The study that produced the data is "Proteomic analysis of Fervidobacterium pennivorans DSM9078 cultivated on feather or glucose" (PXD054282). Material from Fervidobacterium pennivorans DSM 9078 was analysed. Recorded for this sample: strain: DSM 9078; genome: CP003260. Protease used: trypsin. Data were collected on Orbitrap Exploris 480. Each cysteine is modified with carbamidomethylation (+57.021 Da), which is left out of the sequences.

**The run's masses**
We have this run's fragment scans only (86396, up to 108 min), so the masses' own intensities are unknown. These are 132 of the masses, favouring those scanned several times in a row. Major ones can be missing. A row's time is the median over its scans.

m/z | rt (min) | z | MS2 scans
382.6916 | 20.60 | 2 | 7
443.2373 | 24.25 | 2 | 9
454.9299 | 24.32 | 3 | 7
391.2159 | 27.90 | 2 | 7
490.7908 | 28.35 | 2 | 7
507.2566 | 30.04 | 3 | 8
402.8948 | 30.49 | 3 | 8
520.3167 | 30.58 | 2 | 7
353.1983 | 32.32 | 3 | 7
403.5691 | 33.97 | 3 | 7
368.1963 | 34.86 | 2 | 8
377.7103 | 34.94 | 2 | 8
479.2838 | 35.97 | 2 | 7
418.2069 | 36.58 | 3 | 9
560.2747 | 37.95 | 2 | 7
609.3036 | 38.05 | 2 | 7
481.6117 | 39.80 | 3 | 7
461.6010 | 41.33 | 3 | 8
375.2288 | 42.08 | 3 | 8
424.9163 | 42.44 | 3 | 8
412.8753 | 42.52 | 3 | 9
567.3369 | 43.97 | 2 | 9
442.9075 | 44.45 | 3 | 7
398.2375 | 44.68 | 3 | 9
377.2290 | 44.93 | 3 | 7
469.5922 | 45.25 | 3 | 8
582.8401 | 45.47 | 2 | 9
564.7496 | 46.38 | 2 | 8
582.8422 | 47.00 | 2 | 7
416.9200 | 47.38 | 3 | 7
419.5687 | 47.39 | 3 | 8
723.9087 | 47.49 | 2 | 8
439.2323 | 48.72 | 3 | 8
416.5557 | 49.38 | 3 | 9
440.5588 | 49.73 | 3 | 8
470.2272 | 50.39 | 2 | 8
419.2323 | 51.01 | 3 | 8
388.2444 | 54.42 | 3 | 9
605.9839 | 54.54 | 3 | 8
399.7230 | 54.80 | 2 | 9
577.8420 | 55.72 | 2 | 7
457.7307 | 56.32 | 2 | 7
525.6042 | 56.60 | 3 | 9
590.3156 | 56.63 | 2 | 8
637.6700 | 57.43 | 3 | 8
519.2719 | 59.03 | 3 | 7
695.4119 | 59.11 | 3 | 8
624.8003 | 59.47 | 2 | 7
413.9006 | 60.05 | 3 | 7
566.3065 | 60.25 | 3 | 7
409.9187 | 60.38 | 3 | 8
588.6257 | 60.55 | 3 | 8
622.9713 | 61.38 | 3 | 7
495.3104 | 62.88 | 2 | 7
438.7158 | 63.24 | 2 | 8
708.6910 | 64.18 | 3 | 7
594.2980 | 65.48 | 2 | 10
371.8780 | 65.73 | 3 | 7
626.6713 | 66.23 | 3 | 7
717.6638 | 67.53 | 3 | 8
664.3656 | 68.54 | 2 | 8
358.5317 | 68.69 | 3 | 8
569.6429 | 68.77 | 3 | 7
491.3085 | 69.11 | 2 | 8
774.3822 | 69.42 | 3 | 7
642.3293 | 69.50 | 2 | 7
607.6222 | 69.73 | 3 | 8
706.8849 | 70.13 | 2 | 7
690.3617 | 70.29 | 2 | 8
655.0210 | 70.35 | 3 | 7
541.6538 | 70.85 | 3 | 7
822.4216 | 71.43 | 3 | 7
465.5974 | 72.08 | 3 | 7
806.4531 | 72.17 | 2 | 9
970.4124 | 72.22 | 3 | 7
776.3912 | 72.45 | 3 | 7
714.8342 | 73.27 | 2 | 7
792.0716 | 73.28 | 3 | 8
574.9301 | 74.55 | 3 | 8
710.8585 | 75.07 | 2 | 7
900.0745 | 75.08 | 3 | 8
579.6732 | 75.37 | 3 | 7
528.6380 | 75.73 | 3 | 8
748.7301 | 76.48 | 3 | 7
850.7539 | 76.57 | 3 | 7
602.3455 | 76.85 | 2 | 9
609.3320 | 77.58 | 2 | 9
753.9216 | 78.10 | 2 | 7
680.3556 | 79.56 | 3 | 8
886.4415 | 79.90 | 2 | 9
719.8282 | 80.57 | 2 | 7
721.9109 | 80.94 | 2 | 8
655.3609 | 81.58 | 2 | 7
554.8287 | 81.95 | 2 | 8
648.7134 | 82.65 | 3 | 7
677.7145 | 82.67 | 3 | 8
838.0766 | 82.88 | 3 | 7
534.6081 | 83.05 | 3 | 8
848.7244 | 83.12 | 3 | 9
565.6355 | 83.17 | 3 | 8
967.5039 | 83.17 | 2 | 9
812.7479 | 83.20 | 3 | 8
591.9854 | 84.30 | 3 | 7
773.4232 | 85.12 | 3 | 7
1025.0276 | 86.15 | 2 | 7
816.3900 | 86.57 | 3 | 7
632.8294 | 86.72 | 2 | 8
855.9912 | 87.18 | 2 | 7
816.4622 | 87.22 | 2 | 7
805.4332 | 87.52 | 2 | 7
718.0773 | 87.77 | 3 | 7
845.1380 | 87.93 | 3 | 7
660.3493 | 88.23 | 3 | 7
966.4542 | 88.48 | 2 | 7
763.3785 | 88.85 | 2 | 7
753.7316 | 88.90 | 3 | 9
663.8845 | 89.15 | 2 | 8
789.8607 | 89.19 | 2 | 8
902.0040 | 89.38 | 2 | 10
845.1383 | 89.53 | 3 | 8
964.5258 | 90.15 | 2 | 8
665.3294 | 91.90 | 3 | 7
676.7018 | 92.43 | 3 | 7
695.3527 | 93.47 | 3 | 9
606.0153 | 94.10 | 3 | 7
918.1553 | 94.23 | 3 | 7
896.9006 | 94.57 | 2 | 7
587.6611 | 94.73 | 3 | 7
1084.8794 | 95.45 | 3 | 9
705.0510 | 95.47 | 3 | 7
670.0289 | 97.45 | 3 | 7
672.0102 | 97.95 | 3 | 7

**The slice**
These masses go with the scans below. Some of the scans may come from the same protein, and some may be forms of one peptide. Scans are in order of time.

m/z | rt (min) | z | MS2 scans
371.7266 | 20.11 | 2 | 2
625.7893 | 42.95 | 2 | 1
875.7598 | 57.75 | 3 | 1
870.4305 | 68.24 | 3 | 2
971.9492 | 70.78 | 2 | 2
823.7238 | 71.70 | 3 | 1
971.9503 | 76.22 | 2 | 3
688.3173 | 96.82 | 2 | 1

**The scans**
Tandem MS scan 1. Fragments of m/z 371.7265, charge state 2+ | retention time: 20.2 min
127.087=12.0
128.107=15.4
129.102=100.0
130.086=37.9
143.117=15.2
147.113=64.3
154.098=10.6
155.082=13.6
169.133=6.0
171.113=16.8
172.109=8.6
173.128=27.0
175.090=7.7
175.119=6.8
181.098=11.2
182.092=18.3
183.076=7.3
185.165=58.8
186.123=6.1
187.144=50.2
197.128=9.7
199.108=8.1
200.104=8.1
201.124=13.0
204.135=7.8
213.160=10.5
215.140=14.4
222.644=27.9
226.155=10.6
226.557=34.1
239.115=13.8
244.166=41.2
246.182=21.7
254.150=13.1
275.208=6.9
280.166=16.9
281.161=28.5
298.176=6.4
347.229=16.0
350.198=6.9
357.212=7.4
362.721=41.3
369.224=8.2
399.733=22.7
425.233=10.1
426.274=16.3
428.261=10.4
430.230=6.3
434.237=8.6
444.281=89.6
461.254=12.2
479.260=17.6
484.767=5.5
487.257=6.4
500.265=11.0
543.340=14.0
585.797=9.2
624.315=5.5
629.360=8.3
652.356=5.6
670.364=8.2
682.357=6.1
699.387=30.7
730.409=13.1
Fragment ions: 147.113 -> y1 +K; 246.182 -> y2 +V; 347.229 -> y3 +T; 444.281 -> y4 +P; 222.644 -> y4++; 200.104 -> b2 +QA; 129.102 -> y1-H2O; 130.086 -> y1-NH3; 426.274 -> y4-H2O; 182.092 -> b2-H2O; 183.076 -> b2-NH3; 281.161 -> b3-H2O; 479.260 -> b5-H2O; 172.109 -> a2; 362.721 -> precursor-H2O++; 280.166 -> VPT-H2O internal; 298.176 -> VPT internal
Proposed sequence: QAVPTVK
Match confidence: 0.99
Also possible: n/a
From: L-lysine 2,3-aminomutase (Ferpe_0541, H9UAY6)

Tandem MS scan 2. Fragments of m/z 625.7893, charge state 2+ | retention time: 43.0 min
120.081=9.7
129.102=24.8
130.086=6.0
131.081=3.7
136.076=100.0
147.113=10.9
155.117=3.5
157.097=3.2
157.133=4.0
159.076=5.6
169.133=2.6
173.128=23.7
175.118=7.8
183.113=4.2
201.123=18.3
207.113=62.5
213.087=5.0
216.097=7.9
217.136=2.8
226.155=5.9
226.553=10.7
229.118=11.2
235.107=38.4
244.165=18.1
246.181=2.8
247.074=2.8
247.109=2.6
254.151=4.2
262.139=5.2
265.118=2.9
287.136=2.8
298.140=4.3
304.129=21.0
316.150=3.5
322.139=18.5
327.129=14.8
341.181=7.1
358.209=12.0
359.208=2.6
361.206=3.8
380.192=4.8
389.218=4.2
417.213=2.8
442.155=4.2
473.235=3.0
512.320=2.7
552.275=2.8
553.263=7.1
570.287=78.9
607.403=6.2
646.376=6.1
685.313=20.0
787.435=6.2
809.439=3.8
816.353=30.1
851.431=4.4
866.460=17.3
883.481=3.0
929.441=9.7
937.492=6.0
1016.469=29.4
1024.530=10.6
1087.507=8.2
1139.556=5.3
Fragment ions: 147.113 -> y1 +K; 244.165 -> y2 +P; 358.209 -> y3 +N; 473.235 -> y4 +D; 570.287 -> y5 +P; 685.313 -> y6 +D; 816.353 -> y7 +M; 929.441 -> y8 +L; 1016.469 -> y9 +S; 1087.507 -> y10 +A; 235.107 -> b2 +YA; 322.139 -> b3 +S; 129.102 -> y1-H2O; 130.086 -> y1-NH3; 226.155 -> y2-H2O; 341.181 -> y3-NH3; 552.275 -> y5-H2O; 553.263 -> y5-NH3; 304.129 -> b3-H2O; 417.213 -> b4-H2O; 207.113 -> a2; 131.081 -> AS-CO internal; 159.076 -> AS internal; 173.128 -> SL-CO internal; 183.113 -> SL-H2O internal; 201.123 -> SL internal; 213.087 -> DP internal; 247.074 -> MD internal; 327.129 -> PDN internal; 442.155 -> DPDN internal; 136.076 -> immonium Y
Proposed sequence: YASLMDPDNPK
Match confidence: 0.99
Also possible: n/a
From: L-lysine 2,3-aminomutase (Ferpe_0541, H9UAY6)

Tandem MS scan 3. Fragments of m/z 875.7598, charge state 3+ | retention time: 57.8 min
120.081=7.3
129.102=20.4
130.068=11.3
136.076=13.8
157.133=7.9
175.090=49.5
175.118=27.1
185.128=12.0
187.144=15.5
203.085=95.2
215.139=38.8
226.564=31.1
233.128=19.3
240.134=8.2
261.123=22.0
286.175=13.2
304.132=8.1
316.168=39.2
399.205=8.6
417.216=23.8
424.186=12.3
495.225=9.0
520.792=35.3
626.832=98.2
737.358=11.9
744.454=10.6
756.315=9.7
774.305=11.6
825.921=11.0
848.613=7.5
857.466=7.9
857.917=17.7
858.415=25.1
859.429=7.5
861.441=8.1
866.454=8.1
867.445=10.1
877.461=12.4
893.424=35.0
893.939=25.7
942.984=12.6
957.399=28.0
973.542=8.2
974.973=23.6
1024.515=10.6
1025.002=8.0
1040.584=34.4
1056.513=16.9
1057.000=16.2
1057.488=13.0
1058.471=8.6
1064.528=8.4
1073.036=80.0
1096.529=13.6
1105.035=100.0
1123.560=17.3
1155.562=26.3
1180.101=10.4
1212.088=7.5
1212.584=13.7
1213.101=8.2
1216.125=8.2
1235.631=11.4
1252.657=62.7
Fragment ions: 175.118 -> y1 +R; 1040.584 -> y8; 520.792 -> y8++; 1252.657 -> y10 +PD; 626.832 -> y10++; 857.917 -> y14++; 893.424 -> y15++ +A; 974.973 -> y16++ +Y; 1056.513 -> y17++ +Y; 1105.035 -> y18++ +P; 1155.562 -> y19++ +T; 1212.088 -> y20++ +I; 203.085 -> b2 +MA; 316.168 -> b3 +I; 417.216 -> b4 +T; 1235.631 -> y10-NH3; 825.921 -> y14-CH4SO++; 861.441 -> y15-CH4SO++; 1073.036 -> y18-CH4SO++; 1096.529 -> y18-NH3++; 1123.560 -> y19-CH4SO++; 1180.101 -> y20-CH4SO++; 399.205 -> b4-H2O; 175.090 -> a2; 157.133 -> AI-CO internal; 185.128 -> AI internal; 187.144 -> IT-CO internal; 215.139 -> IT internal; 233.128 -> PY-CO internal; 261.123 -> PY internal; 286.175 -> AIT internal; 424.186 -> PYY internal; 495.225 -> PYYA internal; 136.076 -> immonium Y; 858.415 -> y14++ M+1; 1212.584 -> y20++ M+1
Proposed sequence: MAITPYYASLM[Oxidation]DPDNPKCPIRR
Match confidence: 0.90
Also possible: n/a
From: L-lysine 2,3-aminomutase (Ferpe_0541, H9UAY6)

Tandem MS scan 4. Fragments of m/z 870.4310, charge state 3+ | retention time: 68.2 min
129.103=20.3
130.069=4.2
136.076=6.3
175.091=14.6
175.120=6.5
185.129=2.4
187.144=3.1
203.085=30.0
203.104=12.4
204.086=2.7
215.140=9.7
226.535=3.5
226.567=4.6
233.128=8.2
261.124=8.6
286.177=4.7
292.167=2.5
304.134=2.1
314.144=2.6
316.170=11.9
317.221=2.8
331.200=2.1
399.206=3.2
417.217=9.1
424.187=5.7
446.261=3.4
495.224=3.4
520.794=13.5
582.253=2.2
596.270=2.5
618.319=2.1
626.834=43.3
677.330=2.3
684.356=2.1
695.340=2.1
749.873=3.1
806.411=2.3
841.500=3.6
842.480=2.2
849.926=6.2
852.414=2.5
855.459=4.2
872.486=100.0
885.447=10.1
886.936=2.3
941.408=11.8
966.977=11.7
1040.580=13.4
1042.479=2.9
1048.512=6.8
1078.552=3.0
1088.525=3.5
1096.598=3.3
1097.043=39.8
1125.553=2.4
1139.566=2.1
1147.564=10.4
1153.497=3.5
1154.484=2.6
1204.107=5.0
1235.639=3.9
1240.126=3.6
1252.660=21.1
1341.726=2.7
Against scan 3, this peptide measures about 15.99 Da lighter. Shared peaks include that scan's b2, b3, b4, y1, y8, y8++, y10 and y10++. Moved by the same mass, divided by the ion's charge: that scan's y14++ to 849.926, y15++ to 885.447, y16++ to 966.977, y17++ to 1048.512, y18++ to 1097.043.
Fragment ions: 175.120 -> y1 +R; 1040.580 -> y8; 520.794 -> y8++; 1252.660 -> y10 +PD; 626.834 -> y10++; 684.356 -> y11++ +D; 749.873 -> y12++ +M; 806.411 -> y13++ +L; 849.926 -> y14++ +S; 885.447 -> y15++ +A; 966.977 -> y16++ +Y; 1048.512 -> y17++ +Y; 1097.043 -> y18++ +P; 1147.564 -> y19++ +T; 1204.107 -> y20++ +I; 203.085 -> b2 +MA; 316.170 -> b3 +I; 417.217 -> b4 +T; 677.330 -> b6 +PY; 1235.639 -> y10-NH3; 618.319 -> y10-NH3++; 1088.525 -> y18-NH3++; 399.206 -> b4-H2O; 175.091 -> a2; 185.129 -> AI internal; 187.144 -> IT-CO internal; 215.140 -> IT internal; 233.128 -> PY-CO internal; 261.124 -> PY internal; 286.177 -> AIT internal; 424.187 -> PYY internal; 495.224 -> PYYA internal; 695.340 -> PYYASL internal; 136.076 -> immonium Y
Proposed sequence: MAITPYYASLMDPDNPKCPIRR
Match confidence: 0.99
Also possible: n/a
From: L-lysine 2,3-aminomutase (Ferpe_0541, H9UAY6)

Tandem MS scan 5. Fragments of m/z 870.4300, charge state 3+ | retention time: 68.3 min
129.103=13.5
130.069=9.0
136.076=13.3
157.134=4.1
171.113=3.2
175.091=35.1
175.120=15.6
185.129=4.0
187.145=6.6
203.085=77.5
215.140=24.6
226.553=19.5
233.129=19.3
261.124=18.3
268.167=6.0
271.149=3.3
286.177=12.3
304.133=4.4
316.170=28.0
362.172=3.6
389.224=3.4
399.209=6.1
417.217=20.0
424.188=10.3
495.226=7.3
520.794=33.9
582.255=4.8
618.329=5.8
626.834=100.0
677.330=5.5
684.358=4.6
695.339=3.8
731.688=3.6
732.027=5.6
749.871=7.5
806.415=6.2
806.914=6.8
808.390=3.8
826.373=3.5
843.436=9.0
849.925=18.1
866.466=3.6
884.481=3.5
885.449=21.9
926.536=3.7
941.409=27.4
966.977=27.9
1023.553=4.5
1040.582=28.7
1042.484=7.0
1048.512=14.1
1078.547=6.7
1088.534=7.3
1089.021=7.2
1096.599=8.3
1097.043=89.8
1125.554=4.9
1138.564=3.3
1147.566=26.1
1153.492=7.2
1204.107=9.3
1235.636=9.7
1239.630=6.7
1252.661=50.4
The same precursor as scan 4 and at about the same time. Shared peaks include scan 4's y13++, y14++, y15++, y16++, y17++, y18++, y19++ and y20++.
Fragment ions: 175.120 -> y1 +R; 926.536 -> y7; 1040.582 -> y8 +N; 520.794 -> y8++; 1252.661 -> y10 +PD; 626.834 -> y10++; 684.358 -> y11++ +D; 749.871 -> y12++ +M; 806.415 -> y13++ +L; 849.925 -> y14++ +S; 885.449 -> y15++ +A; 966.977 -> y16++ +Y; 1048.512 -> y17++ +Y; 1097.043 -> y18++ +P; 1147.566 -> y19++ +T; 1204.107 -> y20++ +I; 1239.630 -> y21++ +A; 203.085 -> b2 +MA; 316.170 -> b3 +I; 417.217 -> b4 +T; 677.330 -> b6 +PY; 1023.553 -> y8-NH3; 1138.564 -> y9-NH3; 1235.636 -> y10-NH3; 618.329 -> y10-NH3++; 1088.534 -> y18-NH3++; 399.209 -> b4-H2O; 175.091 -> a2; 389.224 -> a4; 157.134 -> AI-CO internal; 185.129 -> AI internal; 187.145 -> IT-CO internal; 215.140 -> IT internal; 233.129 -> PY-CO internal; 261.124 -> PY internal; 268.167 -> AIT-H2O internal; 286.177 -> AIT internal; 362.172 -> TPY internal; 424.188 -> PYY internal; 495.226 -> PYYA internal; 582.255 -> PYYAS internal; 695.339 -> PYYASL internal; 136.076 -> immonium Y; 806.914 -> y13++ M+1
Proposed sequence: MAITPYYASLMDPDNPKCPIRR
Match confidence: 0.99
Also possible: n/a
From: L-lysine 2,3-aminomutase (Ferpe_0541, H9UAY6)

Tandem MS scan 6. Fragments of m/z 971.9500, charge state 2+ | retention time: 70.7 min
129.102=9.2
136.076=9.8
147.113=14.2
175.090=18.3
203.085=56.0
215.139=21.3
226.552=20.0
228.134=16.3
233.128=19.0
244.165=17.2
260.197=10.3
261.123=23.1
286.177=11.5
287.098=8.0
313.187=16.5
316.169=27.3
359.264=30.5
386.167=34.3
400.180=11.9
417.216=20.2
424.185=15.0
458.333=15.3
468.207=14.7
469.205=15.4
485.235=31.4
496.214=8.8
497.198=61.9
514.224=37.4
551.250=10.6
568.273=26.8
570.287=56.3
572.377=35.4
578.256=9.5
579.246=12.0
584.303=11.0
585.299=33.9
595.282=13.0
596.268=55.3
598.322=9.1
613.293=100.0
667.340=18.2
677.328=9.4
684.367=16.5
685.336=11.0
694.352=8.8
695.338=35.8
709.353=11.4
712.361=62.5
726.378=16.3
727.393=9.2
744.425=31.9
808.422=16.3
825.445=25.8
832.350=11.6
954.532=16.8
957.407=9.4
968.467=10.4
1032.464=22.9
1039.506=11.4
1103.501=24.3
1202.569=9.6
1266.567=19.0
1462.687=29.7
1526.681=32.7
Compared with scan 3, the neutral mass is about 682.37 Da lighter. Recurring here: that scan's b2, b3 and b4. Shifted by that mass: that scan's y10 to 570.287 (y5 here).
Fragment ions: 147.113 -> y1 +K; 244.165 -> y2 +P; 570.287 -> y5 +PDN; 832.350 -> y7 +M[Oxidation]D; 1032.464 -> y9 +SL; 1103.501 -> y10 +A; 1266.567 -> y11 +Y; 1526.681 -> y13 +PY; 203.085 -> b2 +MA; 316.169 -> b3 +I; 417.216 -> b4 +T; 677.328 -> b6 +PY; 129.102 -> y1-H2O; 968.467 -> y9-CH4SO; 1039.506 -> y10-CH4SO; 1202.569 -> y11-CH4SO; 1462.687 -> y13-CH4SO; 175.090 -> a2; 286.177 -> AIT internal; 424.185 -> PYY internal; 695.338 -> PYYASL internal; 136.076 -> immonium Y
Proposed sequence: MAITPYYASLM[Oxidation]DPDNPK
Match confidence: 0.99
Also possible: n/a
From: L-lysine 2,3-aminomutase (Ferpe_0541, H9UAY6)

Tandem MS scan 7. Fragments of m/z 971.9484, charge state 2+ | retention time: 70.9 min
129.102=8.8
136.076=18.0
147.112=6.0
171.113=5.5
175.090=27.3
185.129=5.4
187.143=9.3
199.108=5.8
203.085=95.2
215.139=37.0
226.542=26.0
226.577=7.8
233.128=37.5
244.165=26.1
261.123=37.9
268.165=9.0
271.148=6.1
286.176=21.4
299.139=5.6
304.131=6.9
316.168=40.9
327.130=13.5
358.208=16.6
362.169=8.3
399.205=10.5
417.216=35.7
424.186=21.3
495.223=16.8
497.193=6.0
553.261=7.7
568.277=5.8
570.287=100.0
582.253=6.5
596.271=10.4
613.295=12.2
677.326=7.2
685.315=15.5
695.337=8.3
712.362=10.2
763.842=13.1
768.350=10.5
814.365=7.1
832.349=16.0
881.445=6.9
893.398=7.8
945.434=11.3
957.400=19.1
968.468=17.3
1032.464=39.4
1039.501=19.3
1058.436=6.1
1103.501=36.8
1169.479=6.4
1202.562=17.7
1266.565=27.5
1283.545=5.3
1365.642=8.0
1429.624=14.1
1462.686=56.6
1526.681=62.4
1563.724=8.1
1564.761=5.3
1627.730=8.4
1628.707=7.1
The same precursor as scan 6 and at about the same time. The peaks in common include that scan's y1, y2, y5, y7, y9, y10, y11 and y13.
Fragment ions: 147.112 -> y1 +K; 244.165 -> y2 +P; 358.208 -> y3 +N; 570.287 -> y5 +PD; 685.315 -> y6 +D; 832.349 -> y7 +M[Oxidation]; 945.434 -> y8 +L; 1032.464 -> y9 +S; 1103.501 -> y10 +A; 1266.565 -> y11 +Y; 1429.624 -> y12 +Y; 1526.681 -> y13 +P; 763.842 -> y13++; 1627.730 -> y14 +T; 814.365 -> y14++; 203.085 -> b2 +MA; 316.168 -> b3 +I; 417.216 -> b4 +T; 677.326 -> b6 +PY; 129.102 -> y1-H2O; 553.261 -> y5-NH3; 768.350 -> y7-CH4SO; 968.468 -> y9-CH4SO; 1039.501 -> y10-CH4SO; 1202.562 -> y11-CH4SO; 1462.686 -> y13-CH4SO; 1563.724 -> y14-CH4SO; 399.205 -> b4-H2O; 175.090 -> a2; 171.113 -> TP-CO internal; 185.129 -> AI internal; 187.143 -> IT-CO internal; 199.108 -> TP internal; 215.139 -> IT internal; 233.128 -> PY-CO internal; 261.123 -> PY internal; 268.165 -> AIT-H2O internal; 286.176 -> AIT internal; 327.130 -> PDN internal; 362.169 -> TPY internal; 424.186 -> PYY internal; 495.223 -> PYYA internal; 582.253 -> PYYAS internal; 695.337 -> PYYASL internal; 136.076 -> immonium Y
Proposed sequence: MAITPYYASLM[Oxidation]DPDNPK
Match confidence: 0.99
Also possible: n/a
From: L-lysine 2,3-aminomutase (Ferpe_0541, H9UAY6)

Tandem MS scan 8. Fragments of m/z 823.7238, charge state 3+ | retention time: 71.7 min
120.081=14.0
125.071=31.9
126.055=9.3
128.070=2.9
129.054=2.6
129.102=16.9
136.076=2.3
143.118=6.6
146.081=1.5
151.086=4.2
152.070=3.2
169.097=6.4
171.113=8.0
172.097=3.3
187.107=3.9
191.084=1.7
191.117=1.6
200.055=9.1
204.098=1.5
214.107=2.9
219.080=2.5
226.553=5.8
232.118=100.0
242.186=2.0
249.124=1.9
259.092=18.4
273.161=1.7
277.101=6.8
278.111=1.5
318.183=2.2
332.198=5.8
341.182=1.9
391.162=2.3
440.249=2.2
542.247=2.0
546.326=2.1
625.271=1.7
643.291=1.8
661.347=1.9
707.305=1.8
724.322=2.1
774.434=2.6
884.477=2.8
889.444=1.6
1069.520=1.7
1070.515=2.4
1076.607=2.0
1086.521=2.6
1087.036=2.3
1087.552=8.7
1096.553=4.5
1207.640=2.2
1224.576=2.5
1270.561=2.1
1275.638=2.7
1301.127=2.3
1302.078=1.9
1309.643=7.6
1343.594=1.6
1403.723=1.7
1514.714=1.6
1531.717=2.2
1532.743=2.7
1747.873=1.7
Fragment ions: 884.477 -> y7; 1096.553 -> y9 +PD; 1069.520 -> y18++; 219.080 -> b2 +M[Oxidation]A; 191.084 -> a2; 136.076 -> immonium Y
Proposed sequence: M[Oxidation]AITPYYASLMDPDNPKCPIR
Match confidence: 0.55
Also possible: another sequence or form, probability 0.45
From: L-lysine 2,3-aminomutase (Ferpe_0541, H9UAY6), if the peptide is right

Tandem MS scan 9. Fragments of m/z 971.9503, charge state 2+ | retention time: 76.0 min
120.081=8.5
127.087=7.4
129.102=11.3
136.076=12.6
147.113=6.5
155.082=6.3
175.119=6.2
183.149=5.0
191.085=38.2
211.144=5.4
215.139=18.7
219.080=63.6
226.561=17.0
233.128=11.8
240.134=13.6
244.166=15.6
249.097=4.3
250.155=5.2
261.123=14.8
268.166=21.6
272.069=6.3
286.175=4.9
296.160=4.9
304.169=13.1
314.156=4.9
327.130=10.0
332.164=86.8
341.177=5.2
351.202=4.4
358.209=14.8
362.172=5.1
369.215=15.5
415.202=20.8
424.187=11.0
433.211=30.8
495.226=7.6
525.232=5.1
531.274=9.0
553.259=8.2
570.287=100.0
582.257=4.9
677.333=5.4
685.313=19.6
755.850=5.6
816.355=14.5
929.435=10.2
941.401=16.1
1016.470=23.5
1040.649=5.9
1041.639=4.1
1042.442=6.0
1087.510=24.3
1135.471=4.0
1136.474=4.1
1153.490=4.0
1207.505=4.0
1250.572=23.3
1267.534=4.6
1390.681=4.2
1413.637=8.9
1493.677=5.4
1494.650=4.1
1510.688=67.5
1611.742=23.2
The same precursor as scan 6, but 5 min later. A modification may sit on another residue here, which would move the fragments between the two sites. The peaks in common include scan 6's y1, y2 and y5.
Fragment ions: 147.113 -> y1 +K; 244.166 -> y2 +P; 358.209 -> y3 +N; 570.287 -> y5 +PD; 685.313 -> y6 +D; 816.355 -> y7 +M; 929.435 -> y8 +L; 1016.470 -> y9 +S; 1087.510 -> y10 +A; 1250.572 -> y11 +Y; 1413.637 -> y12 +Y; 1510.688 -> y13 +P; 755.850 -> y13++; 1611.742 -> y14 +T; 219.080 -> b2 +M[Oxidation]A; 332.164 -> b3 +I; 433.211 -> b4 +T; 129.102 -> y1-H2O; 553.259 -> y5-NH3; 155.082 -> b2-CH4SO; 268.166 -> b3-CH4SO; 314.156 -> b3-H2O; 369.215 -> b4-CH4SO; 415.202 -> b4-H2O; 191.085 -> a2; 304.169 -> a3; 215.139 -> IT internal; 233.128 -> PY-CO internal; 261.123 -> PY internal; 286.175 -> AIT internal; 327.130 -> PDN internal; 362.172 -> TPY internal; 424.187 -> PYY internal; 495.226 -> PYYA internal; 525.232 -> TPYY internal; 582.257 -> PYYAS internal; 136.076 -> immonium Y
Proposed sequence: M[Oxidation]AITPYYASLMDPDNPK
Match confidence: 0.99
Also possible: n/a
From: L-lysine 2,3-aminomutase (Ferpe_0541, H9UAY6)

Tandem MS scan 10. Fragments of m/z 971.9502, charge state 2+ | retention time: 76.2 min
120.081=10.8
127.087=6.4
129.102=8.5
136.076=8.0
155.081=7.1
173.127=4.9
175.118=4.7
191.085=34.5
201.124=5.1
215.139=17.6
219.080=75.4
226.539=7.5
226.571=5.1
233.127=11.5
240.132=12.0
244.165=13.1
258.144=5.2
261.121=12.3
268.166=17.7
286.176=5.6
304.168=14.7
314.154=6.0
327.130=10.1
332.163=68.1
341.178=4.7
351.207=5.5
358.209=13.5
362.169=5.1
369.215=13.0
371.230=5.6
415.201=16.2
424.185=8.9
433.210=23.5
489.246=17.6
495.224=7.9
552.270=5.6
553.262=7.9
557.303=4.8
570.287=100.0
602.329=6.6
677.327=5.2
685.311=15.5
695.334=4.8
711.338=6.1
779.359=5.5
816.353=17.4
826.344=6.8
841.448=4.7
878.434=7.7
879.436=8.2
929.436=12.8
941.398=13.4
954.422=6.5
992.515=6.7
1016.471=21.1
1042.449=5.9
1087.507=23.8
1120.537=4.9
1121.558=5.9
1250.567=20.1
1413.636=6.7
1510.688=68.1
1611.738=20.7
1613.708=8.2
Same precursor as scan 9 and at about the same time. The peaks in common include that scan's y7, y8, y9, y10, y11, y12, y13 and y14.
Fragment ions: 244.165 -> y2 +PK; 358.209 -> y3 +N; 570.287 -> y5 +PD; 685.311 -> y6 +D; 816.353 -> y7 +M; 929.436 -> y8 +L; 1016.471 -> y9 +S; 1087.507 -> y10 +A; 1250.567 -> y11 +Y; 1413.636 -> y12 +Y; 1510.688 -> y13 +P; 1611.738 -> y14 +T; 219.080 -> b2 +M[Oxidation]A; 332.163 -> b3 +I; 433.210 -> b4 +T; 129.102 -> y1-H2O; 341.178 -> y3-NH3; 553.262 -> y5-NH3; 155.081 -> b2-CH4SO; 268.166 -> b3-CH4SO; 314.154 -> b3-H2O; 369.215 -> b4-CH4SO; 415.201 -> b4-H2O; 191.085 -> a2; 304.168 -> a3; 173.127 -> SL-CO internal; 201.124 -> SL internal; 215.139 -> IT internal; 233.127 -> PY-CO internal; 261.121 -> PY internal; 286.176 -> AIT internal; 327.130 -> PDN internal; 362.169 -> TPY internal; 424.185 -> PYY internal; 495.224 -> PYYA internal; 695.334 -> PYYASL internal; 136.076 -> immonium Y
Proposed sequence: M[Oxidation]AITPYYASLMDPDNPK
Match confidence: 0.99
Also possible: n/a
From: L-lysine 2,3-aminomutase (Ferpe_0541, H9UAY6)

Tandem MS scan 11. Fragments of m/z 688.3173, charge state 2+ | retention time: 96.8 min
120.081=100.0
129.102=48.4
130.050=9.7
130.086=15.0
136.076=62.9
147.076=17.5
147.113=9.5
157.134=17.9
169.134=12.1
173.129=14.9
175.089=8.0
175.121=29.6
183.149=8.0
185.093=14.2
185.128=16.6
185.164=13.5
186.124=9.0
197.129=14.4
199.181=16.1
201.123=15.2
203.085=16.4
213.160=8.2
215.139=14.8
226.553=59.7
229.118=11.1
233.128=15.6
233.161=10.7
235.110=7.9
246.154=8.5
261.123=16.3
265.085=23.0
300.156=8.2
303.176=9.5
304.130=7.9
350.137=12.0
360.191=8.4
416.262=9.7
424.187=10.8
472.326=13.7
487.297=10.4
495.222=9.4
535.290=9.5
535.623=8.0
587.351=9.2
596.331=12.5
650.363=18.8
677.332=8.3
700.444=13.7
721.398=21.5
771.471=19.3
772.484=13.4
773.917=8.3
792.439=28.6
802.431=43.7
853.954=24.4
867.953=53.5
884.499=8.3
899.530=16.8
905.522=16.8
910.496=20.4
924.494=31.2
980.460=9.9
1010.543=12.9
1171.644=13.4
Against scan 7, this peptide measures about 567.26 Da lighter. The peaks in common include scan 7's b2 and b6. Moved by the same mass: that scan's y7 to 265.085 (y2 here).
Fragment ions: 265.085 -> y2 +MD; 203.085 -> b2 +MA; 677.332 -> b6; 980.460 -> b9-H2O; 175.089 -> a2; 136.076 -> immonium Y
Proposed sequence: MAITPYYASLMD
Match confidence: 0.50
Also possible: another sequence or form, probability 0.50
From: L-lysine 2,3-aminomutase (Ferpe_0541, H9UAY6), if the peptide is right

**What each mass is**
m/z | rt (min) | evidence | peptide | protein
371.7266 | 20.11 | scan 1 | QAVPTVK | L-lysine 2,3-aminomutase (H9UAY6)
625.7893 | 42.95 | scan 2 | YASLMDPDNPK | L-lysine 2,3-aminomutase (H9UAY6)
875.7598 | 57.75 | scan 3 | MAITPYYASLM[Oxidation]DPDNPKCPIRR | L-lysine 2,3-aminomutase (H9UAY6)
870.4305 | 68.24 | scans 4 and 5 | MAITPYYASLMDPDNPKCPIRR | L-lysine 2,3-aminomutase (H9UAY6)
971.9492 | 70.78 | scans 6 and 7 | MAITPYYASLM[Oxidation]DPDNPK | L-lysine 2,3-aminomutase (H9UAY6)
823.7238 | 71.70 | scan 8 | M[Oxidation]AITPYYASLMDPDNPKCPIR (uncertain) | L-lysine 2,3-aminomutase (H9UAY6), if the peptide is right
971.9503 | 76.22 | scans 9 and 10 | M[Oxidation]AITPYYASLMDPDNPK | L-lysine 2,3-aminomutase (H9UAY6)
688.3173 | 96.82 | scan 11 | MAITPYYASLMD (uncertain) | L-lysine 2,3-aminomutase (H9UAY6), if the peptide is right

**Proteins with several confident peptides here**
- Scans 1, 2, 3, 4, 5, 6, 7, 9 and 10: 4 peptides of L-lysine 2,3-aminomutase (Ferpe_0541, H9UAY6). These scans cover residues 59-87 of its 427 residues. Scans 8 and 11 may belong here too.